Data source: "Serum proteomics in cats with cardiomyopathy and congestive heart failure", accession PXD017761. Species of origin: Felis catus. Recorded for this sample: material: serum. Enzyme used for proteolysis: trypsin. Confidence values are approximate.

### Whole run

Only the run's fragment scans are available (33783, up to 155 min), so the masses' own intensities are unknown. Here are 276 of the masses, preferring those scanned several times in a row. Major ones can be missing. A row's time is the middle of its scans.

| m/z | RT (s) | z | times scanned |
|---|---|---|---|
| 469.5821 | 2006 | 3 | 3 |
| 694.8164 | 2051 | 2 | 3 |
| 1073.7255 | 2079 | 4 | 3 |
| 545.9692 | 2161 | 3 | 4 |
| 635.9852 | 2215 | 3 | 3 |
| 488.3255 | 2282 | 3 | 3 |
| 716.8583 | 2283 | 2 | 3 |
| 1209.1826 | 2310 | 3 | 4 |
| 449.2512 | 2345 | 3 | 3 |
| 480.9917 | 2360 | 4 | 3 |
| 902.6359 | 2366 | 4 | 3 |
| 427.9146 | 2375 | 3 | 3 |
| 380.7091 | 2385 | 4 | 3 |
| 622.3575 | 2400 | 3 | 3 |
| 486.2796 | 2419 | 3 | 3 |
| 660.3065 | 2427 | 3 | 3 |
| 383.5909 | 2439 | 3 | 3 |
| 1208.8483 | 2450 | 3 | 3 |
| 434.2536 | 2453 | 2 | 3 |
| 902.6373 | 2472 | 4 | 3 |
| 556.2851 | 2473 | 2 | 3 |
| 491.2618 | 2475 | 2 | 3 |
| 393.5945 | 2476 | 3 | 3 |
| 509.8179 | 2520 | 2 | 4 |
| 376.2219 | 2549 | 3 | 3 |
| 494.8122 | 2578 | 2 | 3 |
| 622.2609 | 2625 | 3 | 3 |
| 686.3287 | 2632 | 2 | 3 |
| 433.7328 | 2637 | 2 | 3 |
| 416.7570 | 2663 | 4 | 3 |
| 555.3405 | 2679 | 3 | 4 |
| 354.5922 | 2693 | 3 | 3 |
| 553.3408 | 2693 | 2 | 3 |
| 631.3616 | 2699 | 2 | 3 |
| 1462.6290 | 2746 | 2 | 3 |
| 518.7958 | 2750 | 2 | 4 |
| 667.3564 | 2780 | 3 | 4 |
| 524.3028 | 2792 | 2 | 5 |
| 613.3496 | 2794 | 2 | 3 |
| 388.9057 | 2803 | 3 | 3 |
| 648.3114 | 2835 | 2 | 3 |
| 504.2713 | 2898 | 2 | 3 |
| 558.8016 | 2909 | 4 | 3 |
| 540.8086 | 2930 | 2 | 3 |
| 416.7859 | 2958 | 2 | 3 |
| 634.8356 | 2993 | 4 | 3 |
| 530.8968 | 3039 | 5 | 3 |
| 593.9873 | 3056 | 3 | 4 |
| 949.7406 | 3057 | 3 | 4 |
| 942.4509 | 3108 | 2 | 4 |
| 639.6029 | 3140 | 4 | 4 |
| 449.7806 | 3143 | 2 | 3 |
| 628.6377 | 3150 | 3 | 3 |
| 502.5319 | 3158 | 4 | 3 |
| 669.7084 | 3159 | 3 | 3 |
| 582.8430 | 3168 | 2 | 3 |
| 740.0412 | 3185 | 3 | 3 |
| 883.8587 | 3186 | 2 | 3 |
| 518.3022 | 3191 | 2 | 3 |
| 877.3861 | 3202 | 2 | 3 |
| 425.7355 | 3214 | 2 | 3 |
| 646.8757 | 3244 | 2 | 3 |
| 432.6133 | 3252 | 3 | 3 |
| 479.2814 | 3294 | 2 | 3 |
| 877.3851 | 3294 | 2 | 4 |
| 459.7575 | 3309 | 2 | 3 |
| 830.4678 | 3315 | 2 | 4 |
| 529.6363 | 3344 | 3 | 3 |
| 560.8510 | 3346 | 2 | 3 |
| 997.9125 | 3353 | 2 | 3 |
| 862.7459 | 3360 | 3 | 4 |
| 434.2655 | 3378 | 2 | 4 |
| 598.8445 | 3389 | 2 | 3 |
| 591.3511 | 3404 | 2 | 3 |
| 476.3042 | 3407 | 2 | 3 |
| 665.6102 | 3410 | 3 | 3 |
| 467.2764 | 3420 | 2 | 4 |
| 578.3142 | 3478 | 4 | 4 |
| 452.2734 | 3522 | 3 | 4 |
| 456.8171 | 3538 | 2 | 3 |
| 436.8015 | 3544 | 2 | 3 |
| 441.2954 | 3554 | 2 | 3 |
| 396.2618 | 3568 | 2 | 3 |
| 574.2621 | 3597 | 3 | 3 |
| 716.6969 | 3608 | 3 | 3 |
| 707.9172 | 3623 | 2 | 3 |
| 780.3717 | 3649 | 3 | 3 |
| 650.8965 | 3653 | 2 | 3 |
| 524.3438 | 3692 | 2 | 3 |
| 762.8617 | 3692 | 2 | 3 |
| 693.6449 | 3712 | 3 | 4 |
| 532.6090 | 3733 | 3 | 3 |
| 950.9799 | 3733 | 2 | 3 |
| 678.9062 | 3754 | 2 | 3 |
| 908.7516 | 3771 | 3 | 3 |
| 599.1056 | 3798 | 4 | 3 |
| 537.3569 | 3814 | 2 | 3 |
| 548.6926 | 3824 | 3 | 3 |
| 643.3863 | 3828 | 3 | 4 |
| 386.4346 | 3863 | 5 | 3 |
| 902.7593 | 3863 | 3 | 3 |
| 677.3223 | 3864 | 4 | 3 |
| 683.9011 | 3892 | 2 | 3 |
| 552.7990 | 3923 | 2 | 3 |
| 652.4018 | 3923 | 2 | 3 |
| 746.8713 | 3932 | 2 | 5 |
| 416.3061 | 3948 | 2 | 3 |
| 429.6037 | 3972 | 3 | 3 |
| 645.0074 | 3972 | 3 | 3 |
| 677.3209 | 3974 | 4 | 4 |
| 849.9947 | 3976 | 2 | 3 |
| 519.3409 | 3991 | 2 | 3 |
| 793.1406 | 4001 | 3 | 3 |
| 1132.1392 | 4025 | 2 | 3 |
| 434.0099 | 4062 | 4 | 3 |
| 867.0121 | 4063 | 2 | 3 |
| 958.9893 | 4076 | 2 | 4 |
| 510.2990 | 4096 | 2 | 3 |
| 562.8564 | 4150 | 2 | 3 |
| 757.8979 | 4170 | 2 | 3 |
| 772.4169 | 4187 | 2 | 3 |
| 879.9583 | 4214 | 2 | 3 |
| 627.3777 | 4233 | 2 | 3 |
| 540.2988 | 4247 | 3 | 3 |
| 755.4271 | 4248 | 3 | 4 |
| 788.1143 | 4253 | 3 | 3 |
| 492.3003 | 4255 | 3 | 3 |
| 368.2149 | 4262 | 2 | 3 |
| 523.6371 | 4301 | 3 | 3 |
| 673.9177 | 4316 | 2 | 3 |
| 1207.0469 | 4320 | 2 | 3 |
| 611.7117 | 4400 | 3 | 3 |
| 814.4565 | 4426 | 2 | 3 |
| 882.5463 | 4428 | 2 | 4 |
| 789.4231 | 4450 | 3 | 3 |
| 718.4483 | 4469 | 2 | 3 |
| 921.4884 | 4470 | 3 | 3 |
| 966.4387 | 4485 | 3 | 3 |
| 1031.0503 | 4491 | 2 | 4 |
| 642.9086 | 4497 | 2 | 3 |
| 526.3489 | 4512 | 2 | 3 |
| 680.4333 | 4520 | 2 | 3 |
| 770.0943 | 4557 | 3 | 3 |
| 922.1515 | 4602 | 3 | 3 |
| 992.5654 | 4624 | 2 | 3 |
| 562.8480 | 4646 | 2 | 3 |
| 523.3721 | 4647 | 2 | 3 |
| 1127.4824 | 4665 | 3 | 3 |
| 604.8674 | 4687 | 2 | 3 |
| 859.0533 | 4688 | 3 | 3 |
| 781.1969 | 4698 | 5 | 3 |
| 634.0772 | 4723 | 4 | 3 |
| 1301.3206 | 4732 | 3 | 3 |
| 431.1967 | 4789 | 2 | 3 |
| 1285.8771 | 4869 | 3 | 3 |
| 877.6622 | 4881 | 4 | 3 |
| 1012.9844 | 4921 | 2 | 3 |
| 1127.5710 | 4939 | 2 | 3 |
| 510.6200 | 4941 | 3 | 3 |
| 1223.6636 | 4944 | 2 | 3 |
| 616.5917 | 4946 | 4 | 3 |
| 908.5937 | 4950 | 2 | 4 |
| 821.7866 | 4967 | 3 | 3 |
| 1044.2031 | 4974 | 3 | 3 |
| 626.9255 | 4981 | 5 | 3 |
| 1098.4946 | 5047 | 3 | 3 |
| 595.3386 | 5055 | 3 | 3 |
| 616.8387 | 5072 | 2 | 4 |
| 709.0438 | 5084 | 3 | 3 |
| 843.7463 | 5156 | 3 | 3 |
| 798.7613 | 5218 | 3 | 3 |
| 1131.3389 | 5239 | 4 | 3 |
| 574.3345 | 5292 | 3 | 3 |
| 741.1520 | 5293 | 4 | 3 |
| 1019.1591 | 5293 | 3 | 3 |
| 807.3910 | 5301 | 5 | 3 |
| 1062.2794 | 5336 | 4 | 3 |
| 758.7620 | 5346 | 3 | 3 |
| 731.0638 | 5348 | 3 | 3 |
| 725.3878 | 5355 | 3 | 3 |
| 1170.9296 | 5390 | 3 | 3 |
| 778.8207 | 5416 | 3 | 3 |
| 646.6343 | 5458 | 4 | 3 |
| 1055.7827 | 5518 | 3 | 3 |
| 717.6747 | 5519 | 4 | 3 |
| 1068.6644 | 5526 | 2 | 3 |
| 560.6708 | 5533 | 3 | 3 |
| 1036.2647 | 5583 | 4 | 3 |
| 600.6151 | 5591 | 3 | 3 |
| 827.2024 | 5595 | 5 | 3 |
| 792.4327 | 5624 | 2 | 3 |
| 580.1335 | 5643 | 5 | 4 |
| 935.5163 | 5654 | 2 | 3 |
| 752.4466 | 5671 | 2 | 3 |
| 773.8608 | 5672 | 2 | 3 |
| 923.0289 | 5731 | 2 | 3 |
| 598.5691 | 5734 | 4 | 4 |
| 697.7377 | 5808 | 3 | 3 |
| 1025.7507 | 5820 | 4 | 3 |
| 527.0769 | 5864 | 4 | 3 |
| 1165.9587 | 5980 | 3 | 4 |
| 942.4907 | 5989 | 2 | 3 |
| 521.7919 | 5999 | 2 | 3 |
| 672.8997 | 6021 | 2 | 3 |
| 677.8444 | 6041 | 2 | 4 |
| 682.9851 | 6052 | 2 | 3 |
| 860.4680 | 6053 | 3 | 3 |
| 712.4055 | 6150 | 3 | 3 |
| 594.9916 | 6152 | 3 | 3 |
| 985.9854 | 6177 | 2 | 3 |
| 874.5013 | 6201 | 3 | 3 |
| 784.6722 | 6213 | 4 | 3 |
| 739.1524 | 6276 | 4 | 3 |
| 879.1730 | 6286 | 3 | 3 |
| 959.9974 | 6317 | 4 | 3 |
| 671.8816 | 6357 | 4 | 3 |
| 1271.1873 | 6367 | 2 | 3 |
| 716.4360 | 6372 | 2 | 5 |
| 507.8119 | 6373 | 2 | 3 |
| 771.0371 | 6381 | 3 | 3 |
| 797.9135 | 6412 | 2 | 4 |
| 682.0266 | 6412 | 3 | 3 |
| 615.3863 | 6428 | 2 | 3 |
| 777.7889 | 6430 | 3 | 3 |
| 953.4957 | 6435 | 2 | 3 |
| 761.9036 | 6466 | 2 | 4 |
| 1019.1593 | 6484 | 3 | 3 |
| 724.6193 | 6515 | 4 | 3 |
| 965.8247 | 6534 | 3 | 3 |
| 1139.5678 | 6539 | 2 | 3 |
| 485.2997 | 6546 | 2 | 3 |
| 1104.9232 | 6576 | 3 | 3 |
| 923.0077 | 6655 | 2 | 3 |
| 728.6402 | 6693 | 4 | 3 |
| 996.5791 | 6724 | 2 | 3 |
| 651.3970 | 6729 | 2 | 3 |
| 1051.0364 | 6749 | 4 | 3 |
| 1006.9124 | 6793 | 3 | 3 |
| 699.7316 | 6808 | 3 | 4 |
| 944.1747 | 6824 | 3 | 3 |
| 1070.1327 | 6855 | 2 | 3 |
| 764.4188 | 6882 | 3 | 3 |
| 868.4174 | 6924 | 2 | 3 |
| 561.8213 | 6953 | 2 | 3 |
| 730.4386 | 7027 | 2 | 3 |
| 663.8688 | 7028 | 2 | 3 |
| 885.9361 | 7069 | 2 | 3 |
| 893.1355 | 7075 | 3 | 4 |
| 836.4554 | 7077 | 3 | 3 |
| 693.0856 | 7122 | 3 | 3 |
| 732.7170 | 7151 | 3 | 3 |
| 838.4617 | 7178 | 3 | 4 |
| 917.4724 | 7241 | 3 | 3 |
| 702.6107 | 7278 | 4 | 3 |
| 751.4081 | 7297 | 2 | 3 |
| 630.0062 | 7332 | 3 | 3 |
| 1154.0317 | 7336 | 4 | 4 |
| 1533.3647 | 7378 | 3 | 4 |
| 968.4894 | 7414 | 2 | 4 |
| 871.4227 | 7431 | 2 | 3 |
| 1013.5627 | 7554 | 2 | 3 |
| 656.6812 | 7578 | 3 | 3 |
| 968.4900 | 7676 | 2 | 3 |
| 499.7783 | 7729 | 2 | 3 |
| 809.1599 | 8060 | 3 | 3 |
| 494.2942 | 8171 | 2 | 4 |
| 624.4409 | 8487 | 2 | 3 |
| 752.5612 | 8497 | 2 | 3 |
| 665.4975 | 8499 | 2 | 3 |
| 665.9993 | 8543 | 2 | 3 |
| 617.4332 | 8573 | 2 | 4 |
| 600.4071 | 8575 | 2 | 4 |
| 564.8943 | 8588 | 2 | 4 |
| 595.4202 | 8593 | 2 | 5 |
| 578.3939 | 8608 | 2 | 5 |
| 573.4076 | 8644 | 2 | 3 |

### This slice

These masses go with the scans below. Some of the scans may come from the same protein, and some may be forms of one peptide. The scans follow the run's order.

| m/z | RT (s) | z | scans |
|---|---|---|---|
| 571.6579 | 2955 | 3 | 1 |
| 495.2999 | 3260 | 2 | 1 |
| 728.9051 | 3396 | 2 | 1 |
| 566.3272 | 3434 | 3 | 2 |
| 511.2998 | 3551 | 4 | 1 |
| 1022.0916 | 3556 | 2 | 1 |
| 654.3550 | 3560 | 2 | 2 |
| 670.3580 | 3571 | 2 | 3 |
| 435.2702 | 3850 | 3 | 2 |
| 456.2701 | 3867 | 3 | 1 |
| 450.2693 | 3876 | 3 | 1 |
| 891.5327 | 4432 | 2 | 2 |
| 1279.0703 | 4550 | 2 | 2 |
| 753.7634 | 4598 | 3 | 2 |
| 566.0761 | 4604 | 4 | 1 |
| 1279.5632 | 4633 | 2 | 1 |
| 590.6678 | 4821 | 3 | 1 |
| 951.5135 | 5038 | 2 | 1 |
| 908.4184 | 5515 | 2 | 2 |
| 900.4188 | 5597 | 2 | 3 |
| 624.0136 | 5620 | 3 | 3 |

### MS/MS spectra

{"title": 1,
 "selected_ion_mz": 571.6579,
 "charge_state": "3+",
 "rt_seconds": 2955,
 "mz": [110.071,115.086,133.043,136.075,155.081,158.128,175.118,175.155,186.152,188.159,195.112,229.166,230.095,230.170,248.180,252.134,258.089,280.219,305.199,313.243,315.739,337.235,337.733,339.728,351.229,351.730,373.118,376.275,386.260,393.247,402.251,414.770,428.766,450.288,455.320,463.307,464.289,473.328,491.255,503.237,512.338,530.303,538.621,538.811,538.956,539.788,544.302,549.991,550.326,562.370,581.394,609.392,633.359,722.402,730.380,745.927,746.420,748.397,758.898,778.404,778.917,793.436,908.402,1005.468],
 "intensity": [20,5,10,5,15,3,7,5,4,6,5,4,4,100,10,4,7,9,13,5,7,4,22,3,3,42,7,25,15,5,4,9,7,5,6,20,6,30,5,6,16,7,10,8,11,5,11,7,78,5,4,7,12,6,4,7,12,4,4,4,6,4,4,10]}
Sequence: (+229.16)-K(+229.16)DM(+15.99)AAC(+57.02)VSK(+229.16) - 90%
Protein: Serotransferrin (TF, A0ABI7XZV6)
Fragment assignments: 376.275 = y1 | 463.307 = y2 | 562.370 = y3 | 722.402 = y4 | 793.436 = y5 | 351.730 = b2^2 | 550.326 = precursor-64^3 | 133.043 = imm(C(cam)) | 230.170 = cleaved tag

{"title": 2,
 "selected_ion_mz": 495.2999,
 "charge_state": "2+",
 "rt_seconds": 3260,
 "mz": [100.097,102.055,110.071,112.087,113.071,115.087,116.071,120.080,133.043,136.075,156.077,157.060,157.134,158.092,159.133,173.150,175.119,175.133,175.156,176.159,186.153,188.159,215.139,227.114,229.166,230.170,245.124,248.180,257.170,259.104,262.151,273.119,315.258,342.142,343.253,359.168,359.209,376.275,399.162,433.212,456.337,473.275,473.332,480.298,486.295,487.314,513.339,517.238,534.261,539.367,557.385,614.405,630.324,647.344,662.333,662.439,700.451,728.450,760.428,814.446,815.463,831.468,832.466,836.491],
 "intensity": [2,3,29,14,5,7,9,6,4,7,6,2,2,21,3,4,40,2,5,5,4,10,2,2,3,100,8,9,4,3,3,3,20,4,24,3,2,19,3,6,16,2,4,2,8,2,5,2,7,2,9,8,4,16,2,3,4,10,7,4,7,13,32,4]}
Sequence: (+229.16)-ILTGNSR - 99%
Protein: Pigment epithelium-derived factor (SERPINF1, Q95121, Bos taurus), a common contaminant
Fragment assignments: 175.119 = y1 | 262.151 = y2 | 433.212 = y4 | 534.261 = y5 | 647.344 = y6 | 343.253 = b1 | 456.337 = b2 | 557.385 = b3 | 614.405 = b4 | 728.450 = b5 | 158.092 = y1-17 | 245.124 = y2-17 | 359.168 = y3-17 | 517.238 = y5-17 | 630.324 = y6-17 | 315.258 = a1 | 700.451 = a5 | 486.295 = precursor-18^2 | 259.104 = internal GNS | 273.119 = internal TGN | 112.087 = imm(R-17) | 230.170 = cleaved tag

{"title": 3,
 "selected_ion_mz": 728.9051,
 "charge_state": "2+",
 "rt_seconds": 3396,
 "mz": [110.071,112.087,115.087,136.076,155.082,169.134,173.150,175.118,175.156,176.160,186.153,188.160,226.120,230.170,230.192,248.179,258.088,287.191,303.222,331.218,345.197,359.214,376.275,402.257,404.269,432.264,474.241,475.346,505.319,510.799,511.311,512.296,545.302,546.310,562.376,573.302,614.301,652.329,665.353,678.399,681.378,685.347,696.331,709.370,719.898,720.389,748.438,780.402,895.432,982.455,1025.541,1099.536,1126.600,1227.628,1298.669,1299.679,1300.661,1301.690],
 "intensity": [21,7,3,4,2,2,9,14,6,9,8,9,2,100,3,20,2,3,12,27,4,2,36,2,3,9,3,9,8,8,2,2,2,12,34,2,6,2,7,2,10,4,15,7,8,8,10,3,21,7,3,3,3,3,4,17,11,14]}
Sequence: (+229.16)-TAYNTDSVK(+229.16) - 99%
Protein: IgH variable region (A0A291NGX5)
Fragment assignments: 376.275 = y1 | 475.346 = y2 | 562.376 = y3 | 1126.600 = y8 | 331.218 = b1 | 402.257 = b2 | 780.402 = b5 | 895.432 = b6 | 982.455 = b7 | 303.222 = a1 | 719.898 = precursor-18^2 | 720.389 = precursor-17^2 | 136.076 = imm(Y) | 230.170 = cleaved tag

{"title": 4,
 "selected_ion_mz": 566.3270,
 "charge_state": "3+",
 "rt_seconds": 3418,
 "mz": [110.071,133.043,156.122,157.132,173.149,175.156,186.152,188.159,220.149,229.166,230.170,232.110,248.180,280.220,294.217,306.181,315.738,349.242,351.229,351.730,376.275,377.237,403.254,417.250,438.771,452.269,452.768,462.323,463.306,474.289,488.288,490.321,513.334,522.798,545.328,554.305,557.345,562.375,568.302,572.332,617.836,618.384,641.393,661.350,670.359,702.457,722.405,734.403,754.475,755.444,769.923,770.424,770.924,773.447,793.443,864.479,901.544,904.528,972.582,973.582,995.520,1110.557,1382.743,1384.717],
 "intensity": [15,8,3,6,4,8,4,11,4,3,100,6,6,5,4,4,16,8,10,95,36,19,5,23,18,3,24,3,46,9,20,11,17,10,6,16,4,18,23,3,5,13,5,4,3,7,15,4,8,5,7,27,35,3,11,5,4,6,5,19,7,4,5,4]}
Compared with scan 1, this peptide measures about 15.99 Da lighter. Recurring here: scan 1's b2^2, y1, y2, y3, y4 and y5.
Sequence: (+229.16)-K(+229.16)DMAAC(+57.02)VSK(+229.16) - 99%
Protein: Serotransferrin (TF, A0ABI7XZV6)
Fragment assignments: 376.275 = y1 | 463.306 = y2 | 562.375 = y3 | 722.405 = y4 | 793.443 = y5 | 864.479 = y6 | 995.520 = y7 | 294.217 = b1^2 | 702.457 = b2 | 351.730 = b2^2 | 417.250 = b3^2 | 904.528 = b4 | 452.768 = b4^2 | 488.288 = b5^2 | 568.302 = b6^2 | 617.836 = b7^2 | 661.350 = b8^2 | 133.043 = imm(C(cam)) | 230.170 = cleaved tag

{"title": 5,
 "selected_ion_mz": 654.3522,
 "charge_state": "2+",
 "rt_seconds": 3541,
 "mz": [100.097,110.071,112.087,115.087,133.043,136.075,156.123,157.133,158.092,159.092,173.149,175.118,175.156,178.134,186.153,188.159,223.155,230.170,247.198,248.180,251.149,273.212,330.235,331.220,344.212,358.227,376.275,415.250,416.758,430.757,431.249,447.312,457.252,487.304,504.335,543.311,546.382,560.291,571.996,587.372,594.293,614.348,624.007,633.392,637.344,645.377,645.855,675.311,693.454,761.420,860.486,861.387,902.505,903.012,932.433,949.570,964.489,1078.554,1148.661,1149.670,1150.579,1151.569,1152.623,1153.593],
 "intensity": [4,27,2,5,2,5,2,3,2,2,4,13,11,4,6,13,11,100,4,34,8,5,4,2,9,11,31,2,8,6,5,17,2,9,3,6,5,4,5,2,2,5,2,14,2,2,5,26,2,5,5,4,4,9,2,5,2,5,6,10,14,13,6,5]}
Sequence: (+229.16)-NSEDWAK(+229.16) - 98%
Protein: Serotransferrin (TF, A0ABI7XZV6)
Fragment assignments: 376.275 = y1 | 447.312 = y2 | 633.392 = y3 | 964.489 = y6 | 344.212 = b1 | 431.249 = b2 | 560.291 = b3 | 675.311 = b4 | 861.387 = b5 | 932.433 = b6 | 159.092 = imm(W) | 230.170 = cleaved tag

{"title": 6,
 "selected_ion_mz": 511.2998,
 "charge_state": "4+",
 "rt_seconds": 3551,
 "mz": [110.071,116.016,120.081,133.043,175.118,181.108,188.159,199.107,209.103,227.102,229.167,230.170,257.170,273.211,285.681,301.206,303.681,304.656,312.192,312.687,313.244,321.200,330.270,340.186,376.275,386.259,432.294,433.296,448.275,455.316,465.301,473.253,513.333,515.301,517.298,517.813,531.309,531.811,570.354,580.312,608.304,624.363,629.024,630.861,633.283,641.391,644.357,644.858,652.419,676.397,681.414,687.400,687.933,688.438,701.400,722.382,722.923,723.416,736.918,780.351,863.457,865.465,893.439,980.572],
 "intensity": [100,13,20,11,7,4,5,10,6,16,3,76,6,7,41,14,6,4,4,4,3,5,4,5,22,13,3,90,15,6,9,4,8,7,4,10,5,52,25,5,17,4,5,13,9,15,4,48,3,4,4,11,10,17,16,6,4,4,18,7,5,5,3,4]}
Sequence: (+229.16)-AFC(+57.02)PK(+229.16)PEIAHGK(+229.16) - 99%
Protein: Sushi domain-containing protein (A0ABI7W889)
Fragment assignments: 376.275 = y1 | 433.296 = y2 | 570.354 = y3 | 285.681 = y3^2 | 641.391 = y4 | 321.200 = y4^2 | 980.572 = y7 | 301.206 = b1 | 448.275 = b2 | 608.304 = b3 | 531.811 = b5^2 | 644.858 = b7^2 | 701.400 = b8^2 | 736.918 = b9^2 | 624.363 = y4-17 | 312.687 = y4-17^2 | 273.211 = a1 | 580.312 = a3 | 181.108 = internal AH-28 | 199.107 = internal PE-28 | 209.103 = internal AH | 227.102 = internal PE | 340.186 = internal PEI | 455.316 = internal PK(+229.16) | 681.414 = internal PK(+229.16)PE | 110.071 = imm(H) | 120.081 = imm(F) | 133.043 = imm(C(cam)) | 230.170 = cleaved tag

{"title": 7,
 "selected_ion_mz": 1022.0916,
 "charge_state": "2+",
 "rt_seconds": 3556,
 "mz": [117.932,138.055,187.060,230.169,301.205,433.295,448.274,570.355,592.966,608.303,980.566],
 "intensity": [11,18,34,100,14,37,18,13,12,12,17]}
Sequence: (+229.16)-AFC(+57.02)PK(+229.16)PEIAHGK(+229.16) as its M+1 isotope - 99%
Protein: Sushi domain-containing protein (A0ABI7W889)
Fragment assignments: 433.295 = y2 | 570.355 = y3 | 980.566 = y7 | 301.205 = b1 | 448.274 = b2 | 608.303 = b3 | 230.169 = cleaved tag

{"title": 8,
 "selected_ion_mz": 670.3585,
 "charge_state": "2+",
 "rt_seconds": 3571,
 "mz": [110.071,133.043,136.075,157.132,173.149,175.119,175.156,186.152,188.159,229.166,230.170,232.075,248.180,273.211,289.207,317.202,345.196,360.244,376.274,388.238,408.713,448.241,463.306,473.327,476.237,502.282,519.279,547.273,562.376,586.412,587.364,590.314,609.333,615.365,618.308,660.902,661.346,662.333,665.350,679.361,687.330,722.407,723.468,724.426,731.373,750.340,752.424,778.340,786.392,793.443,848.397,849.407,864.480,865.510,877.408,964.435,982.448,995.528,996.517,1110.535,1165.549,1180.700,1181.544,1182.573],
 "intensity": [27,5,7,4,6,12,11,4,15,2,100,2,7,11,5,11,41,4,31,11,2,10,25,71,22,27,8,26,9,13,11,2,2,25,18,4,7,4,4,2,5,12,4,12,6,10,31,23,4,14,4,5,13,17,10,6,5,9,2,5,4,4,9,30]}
Relative to scan 4, this peptide measures about 357.26 Da lighter. The peaks in common include that scan's y1, y2, y3, y4, y5 and y6. Shifted by that mass: that scan's b2 to 345.196 (b1 here), b4 to 547.273 (b3 here).
Sequence: (+229.16)-DMAAC(+57.02)VSK(+229.16) - 99%
Protein: Serotransferrin (TF, A0ABI7XZV6)
Fragment assignments: 376.274 = y1 | 463.306 = y2 | 562.376 = y3 | 722.407 = y4 | 793.443 = y5 | 864.480 = y6 | 345.196 = b1 | 476.237 = b2 | 547.273 = b3 | 618.308 = b4 | 778.340 = b5 | 877.408 = b6 | 964.435 = b7 | 317.202 = a1 | 448.241 = a2 | 519.279 = a3 | 590.314 = a4 | 750.340 = a5 | 661.346 = precursor-18^2 | 133.043 = imm(C(cam)) | 230.170 = cleaved tag

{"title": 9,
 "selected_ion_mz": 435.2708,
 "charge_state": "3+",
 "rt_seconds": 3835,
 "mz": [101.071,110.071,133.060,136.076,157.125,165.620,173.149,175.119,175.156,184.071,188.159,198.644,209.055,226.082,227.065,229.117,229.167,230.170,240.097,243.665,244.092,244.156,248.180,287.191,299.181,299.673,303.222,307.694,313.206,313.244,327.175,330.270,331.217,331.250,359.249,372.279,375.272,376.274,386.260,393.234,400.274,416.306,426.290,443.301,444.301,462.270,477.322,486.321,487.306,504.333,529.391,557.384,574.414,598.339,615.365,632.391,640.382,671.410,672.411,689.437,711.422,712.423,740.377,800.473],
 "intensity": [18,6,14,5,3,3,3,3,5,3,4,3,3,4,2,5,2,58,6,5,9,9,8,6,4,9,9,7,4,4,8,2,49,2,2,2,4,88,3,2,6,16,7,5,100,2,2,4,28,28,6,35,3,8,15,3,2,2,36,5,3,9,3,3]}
Sequence: (+229.16)-TLLDQQK(+229.16) - 99%
Protein: Serotransferrin (TF, A0ABI7XZV6)
Fragment assignments: 376.274 = y1 | 504.333 = y2 | 632.391 = y3 | 331.217 = b1 | 444.301 = b2 | 557.384 = b3 | 672.411 = b4 | 800.473 = b5 | 359.249 = y1-17 | 486.321 = y2-18 | 244.156 = y2-17^2 | 615.365 = y3-17 | 426.290 = b2-18 | 303.222 = a1 | 416.306 = a2 | 529.391 = a3 | 229.117 = internal LD | 244.092 = internal DQ | 101.071 = imm(Q) | 230.170 = cleaved tag

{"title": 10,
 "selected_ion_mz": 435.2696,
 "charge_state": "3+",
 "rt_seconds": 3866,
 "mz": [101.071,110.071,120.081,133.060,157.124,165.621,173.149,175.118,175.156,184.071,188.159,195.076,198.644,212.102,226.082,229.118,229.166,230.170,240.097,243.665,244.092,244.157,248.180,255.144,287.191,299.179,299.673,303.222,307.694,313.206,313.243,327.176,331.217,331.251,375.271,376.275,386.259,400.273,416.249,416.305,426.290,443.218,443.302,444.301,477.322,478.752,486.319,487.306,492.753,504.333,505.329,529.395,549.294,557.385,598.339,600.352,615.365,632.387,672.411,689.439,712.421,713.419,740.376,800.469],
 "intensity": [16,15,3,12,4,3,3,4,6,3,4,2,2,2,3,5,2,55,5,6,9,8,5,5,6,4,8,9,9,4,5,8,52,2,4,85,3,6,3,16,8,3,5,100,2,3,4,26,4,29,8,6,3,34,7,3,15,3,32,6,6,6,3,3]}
Same precursor as scan 9. Recurring here: that scan's b1, b2, b3, b4, b5, y1, y2 and y3.
Sequence: (+229.16)-TLLDQQK(+229.16) - 99%
Protein: Serotransferrin (TF, A0ABI7XZV6)
Fragment assignments: 376.275 = y1 | 504.333 = y2 | 632.387 = y3 | 331.217 = b1 | 444.301 = b2 | 557.385 = b3 | 672.411 = b4 | 800.469 = b5 | 486.319 = y2-18 | 244.157 = y2-17^2 | 615.365 = y3-17 | 426.290 = b2-18 | 303.222 = a1 | 416.305 = a2 | 529.395 = a3 | 229.118 = internal LD | 244.092 = internal DQ | 101.071 = imm(Q) | 230.170 = cleaved tag

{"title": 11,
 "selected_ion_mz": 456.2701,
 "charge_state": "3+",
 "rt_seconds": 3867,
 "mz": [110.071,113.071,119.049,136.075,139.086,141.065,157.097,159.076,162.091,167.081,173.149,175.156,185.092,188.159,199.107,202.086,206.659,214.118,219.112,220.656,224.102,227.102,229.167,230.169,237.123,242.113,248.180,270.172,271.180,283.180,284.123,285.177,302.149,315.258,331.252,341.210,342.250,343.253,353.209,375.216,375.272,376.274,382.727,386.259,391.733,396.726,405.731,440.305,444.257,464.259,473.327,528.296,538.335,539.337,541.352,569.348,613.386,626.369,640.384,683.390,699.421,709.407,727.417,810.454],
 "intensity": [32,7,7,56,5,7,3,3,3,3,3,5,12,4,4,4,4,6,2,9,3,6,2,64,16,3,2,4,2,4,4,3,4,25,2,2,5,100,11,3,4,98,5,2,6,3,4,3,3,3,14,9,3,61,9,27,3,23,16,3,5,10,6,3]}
Sequence: (+229.16)-LPEGTTYK(+229.16) - 99%
Protein: Serotransferrin (TF, A0ABI7XZV6)
Fragment assignments: 376.274 = y1 | 539.337 = y2 | 270.172 = y2^2 | 640.384 = y3 | 343.253 = b1 | 440.305 = b2 | 569.348 = b3 | 626.369 = b4 | 727.417 = b5 | 709.407 = b5-18 | 810.454 = b6-18 | 315.258 = a1 | 541.352 = a3 | 699.421 = a5 | 141.065 = internal GT-18 | 159.076 = internal GT | 199.107 = internal PE-28 | 227.102 = internal PE | 284.123 = internal PEG | 136.075 = imm(Y) | 230.169 = cleaved tag

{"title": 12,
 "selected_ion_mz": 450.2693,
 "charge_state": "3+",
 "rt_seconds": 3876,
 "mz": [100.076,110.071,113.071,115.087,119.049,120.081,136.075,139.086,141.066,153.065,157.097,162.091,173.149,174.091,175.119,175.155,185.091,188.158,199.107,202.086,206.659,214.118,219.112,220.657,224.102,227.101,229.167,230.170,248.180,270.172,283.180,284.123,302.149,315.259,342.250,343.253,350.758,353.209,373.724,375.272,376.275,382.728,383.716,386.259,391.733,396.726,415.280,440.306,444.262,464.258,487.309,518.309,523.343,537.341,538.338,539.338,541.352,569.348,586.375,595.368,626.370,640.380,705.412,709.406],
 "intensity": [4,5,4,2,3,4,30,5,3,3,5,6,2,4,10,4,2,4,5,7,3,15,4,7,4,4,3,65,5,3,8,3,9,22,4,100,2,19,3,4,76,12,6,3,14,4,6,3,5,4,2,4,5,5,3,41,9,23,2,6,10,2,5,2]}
Compared with scan 11, the neutral mass is about 18.00 Da lighter. Recurring here: that scan's b1, b2, b3, b4, y1, y2, y2^2 and y3. Moved by the same mass: scan 11's b5 to 709.406.
Sequence: (+229.16)-LPEGT(-18.01)TYK(+229.16) - 75%; else (+229.16)-LPEGTT(-18.01)YK(+229.16) - 15%
The site of the modification is ambiguous.
Protein: Serotransferrin (TF, A0ABI7XZV6)
Fragment assignments for the leading candidate: 376.275 = y1 | 539.338 = y2 | 270.172 = y2^2 | 640.380 = y3 | 343.253 = b1 | 440.306 = b2 | 569.348 = b3 | 626.370 = b4 | 709.406 = b5 | 705.412 = y4-18 | 353.209 = y4-18^2 | 315.259 = a1 | 541.352 = a3 | 444.262 = precursor-18^3 | 113.071 = internal GT(-18.01)-28 | 141.066 = internal GT(-18.01) | 157.097 = internal T(-18.01)T-28 | 185.091 = internal T(-18.01)T | 199.107 = internal PE-28 | 227.101 = internal PE | 284.123 = internal PEG | 136.075 = imm(Y) | 230.170 = cleaved tag

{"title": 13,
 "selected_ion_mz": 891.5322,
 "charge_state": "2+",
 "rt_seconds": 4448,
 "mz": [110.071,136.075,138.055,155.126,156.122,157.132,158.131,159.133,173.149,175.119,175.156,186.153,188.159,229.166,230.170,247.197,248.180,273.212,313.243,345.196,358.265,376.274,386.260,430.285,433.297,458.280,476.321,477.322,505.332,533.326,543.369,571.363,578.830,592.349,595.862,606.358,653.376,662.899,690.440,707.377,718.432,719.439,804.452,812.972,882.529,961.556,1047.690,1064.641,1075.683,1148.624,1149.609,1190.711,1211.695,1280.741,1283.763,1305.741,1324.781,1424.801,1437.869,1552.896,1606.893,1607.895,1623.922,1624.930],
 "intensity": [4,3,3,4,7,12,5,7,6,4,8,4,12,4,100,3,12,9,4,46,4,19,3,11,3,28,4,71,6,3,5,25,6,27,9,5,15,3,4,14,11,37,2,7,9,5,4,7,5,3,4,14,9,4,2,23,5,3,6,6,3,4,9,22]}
Sequence: (+229.16)-DLLFK(+229.16)DDTK(+229.16) - 99%
Protein: Serotransferrin (TF, A0ABI7XZV6)
Fragment assignments: 376.274 = y1 | 477.322 = y2 | 592.349 = y3 | 707.377 = y4 | 1064.641 = y5 | 1211.695 = y6 | 606.358 = y6^2 | 1324.781 = y7 | 662.899 = y7^2 | 1437.869 = y8 | 719.439 = y8^2 | 345.196 = b1 | 458.280 = b2 | 571.363 = b3 | 718.432 = b4 | 1075.683 = b5 | 1190.711 = b6 | 595.862 = b6^2 | 1305.741 = b7 | 653.376 = b7^2 | 358.265 = y1-18 | 430.285 = a2 | 543.369 = a3 | 690.440 = a4 | 1047.690 = a5 | 882.529 = precursor-18^2 | 505.332 = internal FK(+229.16) | 230.170 = cleaved tag

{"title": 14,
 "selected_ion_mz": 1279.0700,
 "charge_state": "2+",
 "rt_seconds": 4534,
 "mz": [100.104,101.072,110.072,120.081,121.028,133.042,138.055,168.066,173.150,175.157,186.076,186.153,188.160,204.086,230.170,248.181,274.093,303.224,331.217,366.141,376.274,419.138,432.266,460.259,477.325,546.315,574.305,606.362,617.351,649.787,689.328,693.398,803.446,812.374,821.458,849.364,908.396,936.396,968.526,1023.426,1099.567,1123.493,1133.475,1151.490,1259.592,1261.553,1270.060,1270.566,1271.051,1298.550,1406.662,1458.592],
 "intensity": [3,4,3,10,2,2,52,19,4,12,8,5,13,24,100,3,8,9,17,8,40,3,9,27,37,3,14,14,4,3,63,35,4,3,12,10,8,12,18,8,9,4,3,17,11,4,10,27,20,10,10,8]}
Sequence: (+229.16)-TENDC(+57.02)SSQFC(+57.02)MFQSETK(+229.16) - 99%
Protein: Serotransferrin (TF, A0ABI7XZV6)
Fragment assignments: 376.274 = y1 | 477.325 = y2 | 606.362 = y3 | 693.398 = y4 | 821.458 = y5 | 968.526 = y6 | 1099.567 = y7 | 1259.592 = y8 | 1406.662 = y9 | 331.217 = b1 | 460.259 = b2 | 574.305 = b3 | 689.328 = b4 | 849.364 = b5 | 936.396 = b6 | 1023.426 = b7 | 1151.490 = b8 | 1298.550 = b9 | 1458.592 = b10 | 803.446 = y5-18 | 1133.475 = b8-18 | 303.224 = a1 | 432.266 = a2 | 546.315 = a3 | 908.396 = a6 | 1123.493 = a8 | 1270.060 = precursor-18^2 | 1270.566 = precursor-17^2 | 101.072 = imm(Q) | 120.081 = imm(F) | 133.042 = imm(C(cam)) | 230.170 = cleaved tag

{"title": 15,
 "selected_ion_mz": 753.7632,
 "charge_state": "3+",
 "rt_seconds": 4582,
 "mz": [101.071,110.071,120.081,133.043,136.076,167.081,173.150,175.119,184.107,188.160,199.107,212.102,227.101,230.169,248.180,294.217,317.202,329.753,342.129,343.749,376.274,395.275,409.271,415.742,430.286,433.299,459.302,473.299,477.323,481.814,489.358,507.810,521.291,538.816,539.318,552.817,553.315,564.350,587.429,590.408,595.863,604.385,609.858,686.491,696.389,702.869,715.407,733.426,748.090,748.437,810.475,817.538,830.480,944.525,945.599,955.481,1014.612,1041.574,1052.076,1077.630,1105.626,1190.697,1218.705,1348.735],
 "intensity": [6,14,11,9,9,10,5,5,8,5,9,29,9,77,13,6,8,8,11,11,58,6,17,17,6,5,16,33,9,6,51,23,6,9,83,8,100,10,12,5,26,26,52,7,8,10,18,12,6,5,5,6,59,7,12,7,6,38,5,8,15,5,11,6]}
Sequence: (+229.16)-K(+229.16)VMQC(+57.02)LPNPEDLK(+229.16) - 99%
Protein: Sushi domain-containing protein (A0ABI7W889)
Fragment assignments: 376.274 = y1 | 489.358 = y2 | 604.385 = y3 | 733.426 = y4 | 830.480 = y5 | 415.742 = y5^2 | 944.525 = y6 | 1041.574 = y7 | 521.291 = y7^2 | 587.429 = b1 | 294.217 = b1^2 | 686.491 = b2 | 343.749 = b2^2 | 817.538 = b3 | 409.271 = b3^2 | 945.599 = b4 | 473.299 = b4^2 | 1105.626 = b5 | 553.315 = b5^2 | 1218.705 = b6 | 609.858 = b6^2 | 715.407 = b8^2 | 1077.630 = a5 | 748.090 = precursor-17^3 | 184.107 = internal PN-28 | 199.107 = internal PE-28 | 212.102 = internal PN | 227.101 = internal PE | 342.129 = internal PED | 101.071 = imm(Q) | 133.043 = imm(C(cam)) | 230.169 = cleaved tag

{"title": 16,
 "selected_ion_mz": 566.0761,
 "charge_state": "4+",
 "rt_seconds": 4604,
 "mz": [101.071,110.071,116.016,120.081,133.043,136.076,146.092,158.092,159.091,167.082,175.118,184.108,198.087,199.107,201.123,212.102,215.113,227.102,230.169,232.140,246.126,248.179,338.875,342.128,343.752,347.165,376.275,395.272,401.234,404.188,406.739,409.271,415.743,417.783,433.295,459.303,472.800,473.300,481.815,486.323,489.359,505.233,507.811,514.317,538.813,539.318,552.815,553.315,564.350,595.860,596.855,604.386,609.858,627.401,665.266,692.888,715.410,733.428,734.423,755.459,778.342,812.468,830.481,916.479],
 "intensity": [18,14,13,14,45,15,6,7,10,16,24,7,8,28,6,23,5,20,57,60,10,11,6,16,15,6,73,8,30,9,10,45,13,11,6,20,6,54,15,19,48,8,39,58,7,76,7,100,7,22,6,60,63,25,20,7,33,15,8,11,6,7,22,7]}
Sequence: (+229.16)-K(+229.16)VMQC(+57.02)LPNPEDLK(+229.16) as its M+2 isotope - 99%
Protein: Sushi domain-containing protein (A0ABI7W889)
Fragment assignments: 376.275 = y1 | 489.359 = y2 | 604.386 = y3 | 733.428 = y4 | 830.481 = y5 | 415.743 = y5^2 | 343.752 = b2^2 | 409.271 = b3^2 | 473.300 = b4^2 | 553.315 = b5^2 | 609.858 = b6^2 | 715.410 = b8^2 | 812.468 = y5-18 | 406.739 = y5-18^2 | 342.128 = internal PED | 101.071 = imm(Q) | 133.043 = imm(C(cam)) | 230.169 = cleaved tag

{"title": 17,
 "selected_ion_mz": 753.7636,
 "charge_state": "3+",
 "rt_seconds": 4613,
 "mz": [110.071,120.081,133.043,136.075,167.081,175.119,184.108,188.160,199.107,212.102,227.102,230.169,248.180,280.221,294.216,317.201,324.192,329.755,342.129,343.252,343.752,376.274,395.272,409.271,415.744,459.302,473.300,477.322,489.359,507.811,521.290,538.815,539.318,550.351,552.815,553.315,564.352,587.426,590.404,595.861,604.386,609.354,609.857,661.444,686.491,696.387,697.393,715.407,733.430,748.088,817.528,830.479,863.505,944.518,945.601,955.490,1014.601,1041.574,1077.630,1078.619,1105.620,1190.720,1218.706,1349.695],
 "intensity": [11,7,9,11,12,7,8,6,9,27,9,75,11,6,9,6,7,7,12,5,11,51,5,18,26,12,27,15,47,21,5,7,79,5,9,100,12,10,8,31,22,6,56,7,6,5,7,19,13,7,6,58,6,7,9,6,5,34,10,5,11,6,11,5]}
Same precursor as scan 15. Shared peaks include that scan's y2, y3, y4, y5, y5^2, y6, y7 and y7^2.
Sequence: (+229.16)-K(+229.16)VMQC(+57.02)LPNPEDLK(+229.16) - 99%
Protein: Sushi domain-containing protein (A0ABI7W889)
Fragment assignments: 376.274 = y1 | 489.359 = y2 | 604.386 = y3 | 733.430 = y4 | 830.479 = y5 | 415.744 = y5^2 | 944.518 = y6 | 1041.574 = y7 | 521.290 = y7^2 | 587.426 = b1 | 294.216 = b1^2 | 686.491 = b2 | 343.752 = b2^2 | 817.528 = b3 | 409.271 = b3^2 | 945.601 = b4 | 473.300 = b4^2 | 1105.620 = b5 | 553.315 = b5^2 | 1218.706 = b6 | 609.857 = b6^2 | 715.407 = b8^2 | 1077.630 = a5 | 748.088 = precursor-17^3 | 184.108 = internal PN-28 | 199.107 = internal PE-28 | 212.102 = internal PN | 227.102 = internal PE | 342.129 = internal PED | 133.043 = imm(C(cam)) | 230.169 = cleaved tag

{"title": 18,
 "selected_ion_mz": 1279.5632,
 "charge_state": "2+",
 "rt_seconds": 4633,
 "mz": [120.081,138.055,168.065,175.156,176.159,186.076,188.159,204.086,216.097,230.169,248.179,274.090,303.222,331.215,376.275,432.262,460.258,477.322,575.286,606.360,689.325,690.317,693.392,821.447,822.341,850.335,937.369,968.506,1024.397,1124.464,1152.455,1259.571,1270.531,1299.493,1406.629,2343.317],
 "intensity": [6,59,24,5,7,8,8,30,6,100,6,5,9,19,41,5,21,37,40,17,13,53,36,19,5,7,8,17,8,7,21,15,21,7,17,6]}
Compared with scan 14, this peptide measures about 0.99 Da heavier. Shared peaks include scan 14's b2, y1, y2, y3, y4, y5, y6 and y8. Shifted by that mass: scan 14's b3 to 575.286, b4 to 690.317, b5 to 850.335, b6 to 937.369, b7 to 1024.397.
Sequence: (+229.16)-TEN(+0.98)DC(+57.02)SSQFC(+57.02)MFQSETK(+229.16) - 99%
Protein: Serotransferrin (TF, A0ABI7XZV6)
Fragment assignments: 376.275 = y1 | 477.322 = y2 | 606.360 = y3 | 693.392 = y4 | 821.447 = y5 | 968.506 = y6 | 1259.571 = y8 | 1406.629 = y9 | 331.215 = b1 | 460.258 = b2 | 575.286 = b3 | 690.317 = b4 | 850.335 = b5 | 937.369 = b6 | 1024.397 = b7 | 1152.455 = b8 | 303.222 = a1 | 432.262 = a2 | 822.341 = a5 | 1124.464 = a8 | 1270.531 = precursor-18^2 | 216.097 = internal SQ | 120.081 = imm(F) | 230.169 = cleaved tag

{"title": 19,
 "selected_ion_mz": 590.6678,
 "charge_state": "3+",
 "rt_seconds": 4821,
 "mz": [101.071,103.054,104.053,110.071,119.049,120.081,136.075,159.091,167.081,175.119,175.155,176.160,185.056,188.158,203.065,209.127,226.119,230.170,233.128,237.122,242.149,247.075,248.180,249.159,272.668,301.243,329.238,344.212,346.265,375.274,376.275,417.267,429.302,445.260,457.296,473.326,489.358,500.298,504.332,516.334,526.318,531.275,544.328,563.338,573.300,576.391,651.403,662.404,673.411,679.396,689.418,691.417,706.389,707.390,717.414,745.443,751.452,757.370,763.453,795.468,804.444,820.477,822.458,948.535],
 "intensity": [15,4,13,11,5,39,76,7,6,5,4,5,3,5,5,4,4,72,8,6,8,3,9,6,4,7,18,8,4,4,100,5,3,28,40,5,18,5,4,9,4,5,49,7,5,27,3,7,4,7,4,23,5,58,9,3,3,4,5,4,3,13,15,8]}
Sequence: (+229.16)-NTVYLQMN(+0.98)SLK(+229.16) - 99%
Protein: IgH variable region (A0A291NGX5)
Fragment assignments: 376.275 = y1 | 489.358 = y2 | 576.391 = y3 | 691.417 = y4 | 822.458 = y5 | 344.212 = b1 | 445.260 = b2 | 544.328 = b3 | 707.390 = b4 | 820.477 = b5 | 948.535 = b6 | 673.411 = y4-18 | 804.444 = y5-18 | 526.318 = b3-18 | 417.267 = a2 | 516.334 = a3 | 679.396 = a4 | 185.056 = internal N(+0.98)S-18 | 203.065 = internal N(+0.98)S | 242.149 = internal LQ | 247.075 = internal MN(+0.98) | 101.071 = imm(Q) | 104.053 = imm(M) | 136.075 = imm(Y) | 230.170 = cleaved tag

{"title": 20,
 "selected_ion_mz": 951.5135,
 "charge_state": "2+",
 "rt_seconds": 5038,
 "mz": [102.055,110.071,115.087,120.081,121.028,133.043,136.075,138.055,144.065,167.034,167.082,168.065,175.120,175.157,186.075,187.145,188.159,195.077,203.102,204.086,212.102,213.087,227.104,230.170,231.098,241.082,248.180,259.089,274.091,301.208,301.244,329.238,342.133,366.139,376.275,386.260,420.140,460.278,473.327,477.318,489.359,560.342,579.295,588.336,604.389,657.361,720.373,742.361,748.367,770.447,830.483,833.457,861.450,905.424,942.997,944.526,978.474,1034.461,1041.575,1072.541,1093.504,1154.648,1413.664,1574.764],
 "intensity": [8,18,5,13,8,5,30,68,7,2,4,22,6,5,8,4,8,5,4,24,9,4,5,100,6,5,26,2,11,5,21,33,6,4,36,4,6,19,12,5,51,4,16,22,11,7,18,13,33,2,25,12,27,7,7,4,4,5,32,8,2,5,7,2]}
Against scan 15, this peptide measures about 357.26 Da lighter. Shared peaks include scan 15's y1, y2, y3, y5, y6 and y7. Moved by the same mass: scan 15's b2 to 329.238 (b1 here), b3 to 460.278 (b2 here), b4 to 588.336 (b3 here), b5 to 748.367 (b4 here), b6 to 861.450 (b5 here).
Sequence: (+229.16)-VMQC(+57.02)LPNPEDLK(+229.16) - 99%
Protein: Sushi domain-containing protein (A0ABI7W889)
Fragment assignments: 376.275 = y1 | 489.359 = y2 | 604.389 = y3 | 830.483 = y5 | 944.526 = y6 | 1041.575 = y7 | 329.238 = b1 | 460.278 = b2 | 588.336 = b3 | 748.367 = b4 | 861.450 = b5 | 1072.541 = b7 | 1413.664 = b10 | 301.244 = a1 | 560.342 = a3 | 720.373 = a4 | 833.457 = a5 | 942.997 = precursor-17^2 | 102.055 = imm(E) | 133.043 = imm(C(cam)) | 230.170 = cleaved tag

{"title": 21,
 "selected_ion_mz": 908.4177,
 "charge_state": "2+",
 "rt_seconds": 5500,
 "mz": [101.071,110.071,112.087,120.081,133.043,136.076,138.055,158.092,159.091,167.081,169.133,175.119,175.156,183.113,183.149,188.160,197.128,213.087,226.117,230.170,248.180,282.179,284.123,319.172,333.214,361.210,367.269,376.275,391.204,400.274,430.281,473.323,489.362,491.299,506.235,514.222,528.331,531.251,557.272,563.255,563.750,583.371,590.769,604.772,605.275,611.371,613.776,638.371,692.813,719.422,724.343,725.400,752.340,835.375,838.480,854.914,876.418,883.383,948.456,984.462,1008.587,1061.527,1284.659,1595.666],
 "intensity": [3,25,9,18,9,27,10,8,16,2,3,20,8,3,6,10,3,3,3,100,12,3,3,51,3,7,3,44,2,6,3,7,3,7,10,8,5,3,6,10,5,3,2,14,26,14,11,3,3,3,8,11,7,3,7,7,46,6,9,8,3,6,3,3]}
Sequence: (+229.16)-MEDFM(+15.99)LLC(+57.02)PDGSR - 98%
Protein: Serotransferrin (TF, A0ABI7XZV6)
Fragment assignments: 175.119 = y1 | 319.172 = y3 | 531.251 = y5 | 361.210 = b1 | 605.275 = b3 | 752.340 = b4 | 158.092 = y1-17 | 514.222 = y5-17 | 333.214 = a1 | 876.418 = precursor-64^2 | 112.087 = imm(R-17) | 120.081 = imm(F) | 133.043 = imm(C(cam)) | 230.170 = cleaved tag

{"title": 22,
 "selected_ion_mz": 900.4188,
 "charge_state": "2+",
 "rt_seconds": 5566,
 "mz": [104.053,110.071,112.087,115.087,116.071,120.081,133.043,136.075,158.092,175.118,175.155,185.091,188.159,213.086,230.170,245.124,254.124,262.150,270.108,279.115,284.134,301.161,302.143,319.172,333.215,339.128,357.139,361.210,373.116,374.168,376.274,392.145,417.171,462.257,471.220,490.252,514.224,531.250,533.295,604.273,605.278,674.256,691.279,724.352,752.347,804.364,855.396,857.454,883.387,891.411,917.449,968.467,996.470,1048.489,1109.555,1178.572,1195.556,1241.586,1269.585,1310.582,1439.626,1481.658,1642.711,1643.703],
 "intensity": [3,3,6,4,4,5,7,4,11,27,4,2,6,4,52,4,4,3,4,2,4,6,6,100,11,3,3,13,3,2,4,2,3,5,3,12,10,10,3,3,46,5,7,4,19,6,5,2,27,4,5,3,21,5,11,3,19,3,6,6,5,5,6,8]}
Compared with scan 21, the neutral mass is about 16.00 Da lighter. The peaks in common include that scan's b1, b3, b4, y1, y3 and y5.
Sequence: (+229.16)-MEDFMLLC(+57.02)PDGSR - 99%
Protein: Serotransferrin (TF, A0ABI7XZV6)
Fragment assignments: 175.118 = y1 | 262.150 = y2 | 319.172 = y3 | 531.250 = y5 | 691.279 = y6 | 804.364 = y7 | 917.449 = y8 | 1048.489 = y9 | 1195.556 = y10 | 1310.582 = y11 | 1439.626 = y12 | 361.210 = b1 | 490.252 = b2 | 605.278 = b3 | 752.347 = b4 | 883.387 = b5 | 996.470 = b6 | 1109.555 = b7 | 1269.585 = b8 | 1481.658 = b10 | 158.092 = y1-17 | 245.124 = y2-17 | 301.161 = y3-18 | 302.143 = y3-17 | 417.171 = y4-17 | 514.224 = y5-17 | 674.256 = y6-17 | 333.215 = a1 | 462.257 = a2 | 724.352 = a4 | 855.396 = a5 | 1241.586 = a8 | 891.411 = precursor-18^2 | 185.091 = internal PD-28 | 213.086 = internal PD | 270.108 = internal PDG | 279.115 = internal FM | 357.139 = internal PDGS | 373.116 = internal C(+57.02)PD | 392.145 = internal EDF | 104.053 = imm(M) | 112.087 = imm(R-17) | 120.081 = imm(F) | 133.043 = imm(C(cam)) | 230.170 = cleaved tag

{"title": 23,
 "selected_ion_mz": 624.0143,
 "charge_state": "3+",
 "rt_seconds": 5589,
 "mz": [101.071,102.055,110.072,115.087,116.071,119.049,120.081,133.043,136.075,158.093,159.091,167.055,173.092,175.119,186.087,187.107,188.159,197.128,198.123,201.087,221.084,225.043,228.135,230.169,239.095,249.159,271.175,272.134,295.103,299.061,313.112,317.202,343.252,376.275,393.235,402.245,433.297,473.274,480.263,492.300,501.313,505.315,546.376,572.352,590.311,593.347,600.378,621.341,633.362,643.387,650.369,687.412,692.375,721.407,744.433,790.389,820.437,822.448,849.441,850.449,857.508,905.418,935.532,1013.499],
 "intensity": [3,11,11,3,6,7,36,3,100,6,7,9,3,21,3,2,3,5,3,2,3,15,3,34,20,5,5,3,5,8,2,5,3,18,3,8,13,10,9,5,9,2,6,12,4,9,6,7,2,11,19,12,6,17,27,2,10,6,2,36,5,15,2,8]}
Sequence: (+229.16)-SYLGAEYITAVANLR - 99%
Protein: Serotransferrin (TF, A0ABI7XZV6)
Fragment assignments: 175.119 = y1 | 402.245 = y3 | 572.352 = y5 | 643.387 = y6 | 744.433 = y7 | 317.202 = b1 | 480.263 = b2 | 593.347 = b3 | 650.369 = b4 | 721.407 = b5 | 850.449 = b6 | 158.093 = y1-17 | 271.175 = y2-17 | 822.448 = a6 | 173.092 = internal TA | 186.087 = internal AN | 201.087 = internal AE | 228.135 = internal NL | 102.055 = imm(E) | 136.075 = imm(Y) | 230.169 = cleaved tag
Probably mixed in: (+229.16)-LSC(+57.02)AEDYLSVVLNR/3 at m/z 623.33, with 501.313 = y4 | 590.311 = b3 | 600.378 = y5 | 687.412 = y6 | 790.389 = b5 | 905.418 = b6

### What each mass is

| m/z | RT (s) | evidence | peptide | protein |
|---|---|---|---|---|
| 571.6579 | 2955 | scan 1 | (+229.16)-K(+229.16)DM(+15.99)AAC(+57.02)VSK(+229.16) | Serotransferrin (A0ABI7XZV6) |
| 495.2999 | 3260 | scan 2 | (+229.16)-ILTGNSR | SERPINF1 of Bos taurus, a contaminant |
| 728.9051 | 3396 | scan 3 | (+229.16)-TAYNTDSVK(+229.16) | IgH variable region (A0A291NGX5) |
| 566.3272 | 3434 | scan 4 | (+229.16)-K(+229.16)DMAAC(+57.02)VSK(+229.16) | Serotransferrin (A0ABI7XZV6) |
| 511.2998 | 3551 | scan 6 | (+229.16)-AFC(+57.02)PK(+229.16)PEIAHGK(+229.16) | Sushi domain-containing protein (A0ABI7W889) |
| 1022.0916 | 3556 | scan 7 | (+229.16)-AFC(+57.02)PK(+229.16)PEIAHGK(+229.16) as its M+1 isotope | Sushi domain-containing protein (A0ABI7W889) |
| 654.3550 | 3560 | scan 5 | (+229.16)-NSEDWAK(+229.16) | Serotransferrin (A0ABI7XZV6) |
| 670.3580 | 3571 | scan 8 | (+229.16)-DMAAC(+57.02)VSK(+229.16) | Serotransferrin (A0ABI7XZV6) |
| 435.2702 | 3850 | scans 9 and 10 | (+229.16)-TLLDQQK(+229.16) | Serotransferrin (A0ABI7XZV6) |
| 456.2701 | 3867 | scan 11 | (+229.16)-LPEGTTYK(+229.16) | Serotransferrin (A0ABI7XZV6) |
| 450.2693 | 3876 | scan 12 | (+229.16)-LPEGT(-18.01)TYK(+229.16) (site uncertain) | Serotransferrin (A0ABI7XZV6) |
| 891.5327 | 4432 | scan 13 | (+229.16)-DLLFK(+229.16)DDTK(+229.16) | Serotransferrin (A0ABI7XZV6) |
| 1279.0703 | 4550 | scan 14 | (+229.16)-TENDC(+57.02)SSQFC(+57.02)MFQSETK(+229.16) | Serotransferrin (A0ABI7XZV6) |
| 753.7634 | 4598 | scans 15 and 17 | (+229.16)-K(+229.16)VMQC(+57.02)LPNPEDLK(+229.16) | Sushi domain-containing protein (A0ABI7W889) |
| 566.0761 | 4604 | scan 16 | (+229.16)-K(+229.16)VMQC(+57.02)LPNPEDLK(+229.16) as its M+2 isotope | Sushi domain-containing protein (A0ABI7W889) |
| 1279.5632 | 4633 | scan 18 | (+229.16)-TEN(+0.98)DC(+57.02)SSQFC(+57.02)MFQSETK(+229.16) | Serotransferrin (A0ABI7XZV6) |
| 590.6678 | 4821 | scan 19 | (+229.16)-NTVYLQMN(+0.98)SLK(+229.16) | IgH variable region (A0A291NGX5) |
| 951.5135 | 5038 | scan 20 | (+229.16)-VMQC(+57.02)LPNPEDLK(+229.16) | Sushi domain-containing protein (A0ABI7W889) |
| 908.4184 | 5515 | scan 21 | (+229.16)-MEDFM(+15.99)LLC(+57.02)PDGSR | Serotransferrin (A0ABI7XZV6) |
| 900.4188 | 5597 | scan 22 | (+229.16)-MEDFMLLC(+57.02)PDGSR | Serotransferrin (A0ABI7XZV6) |
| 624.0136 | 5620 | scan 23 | (+229.16)-SYLGAEYITAVANLR | Serotransferrin (A0ABI7XZV6) |

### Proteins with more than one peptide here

- Scans 1, 4, 5, 8, 9, 10, 11, 12, 13, 14, 18, 21, 22 and 23: 9 peptides of Serotransferrin (TF, A0ABI7XZV6). These scans cover residues 575-581, 585-597, 620-635, 640-665 and 670-692 of its 708 residues.
- Scans 3 and 19: 2 peptides of IgH variable region (A0A291NGX5). These scans cover residues 76-84 and 96-106 of its 166 residues.
- Scans 6, 7, 15, 16, 17 and 20: 3 peptides of Sushi domain-containing protein (A0ABI7W889). These scans cover residues 87-98 and 159-171 of its 202 residues.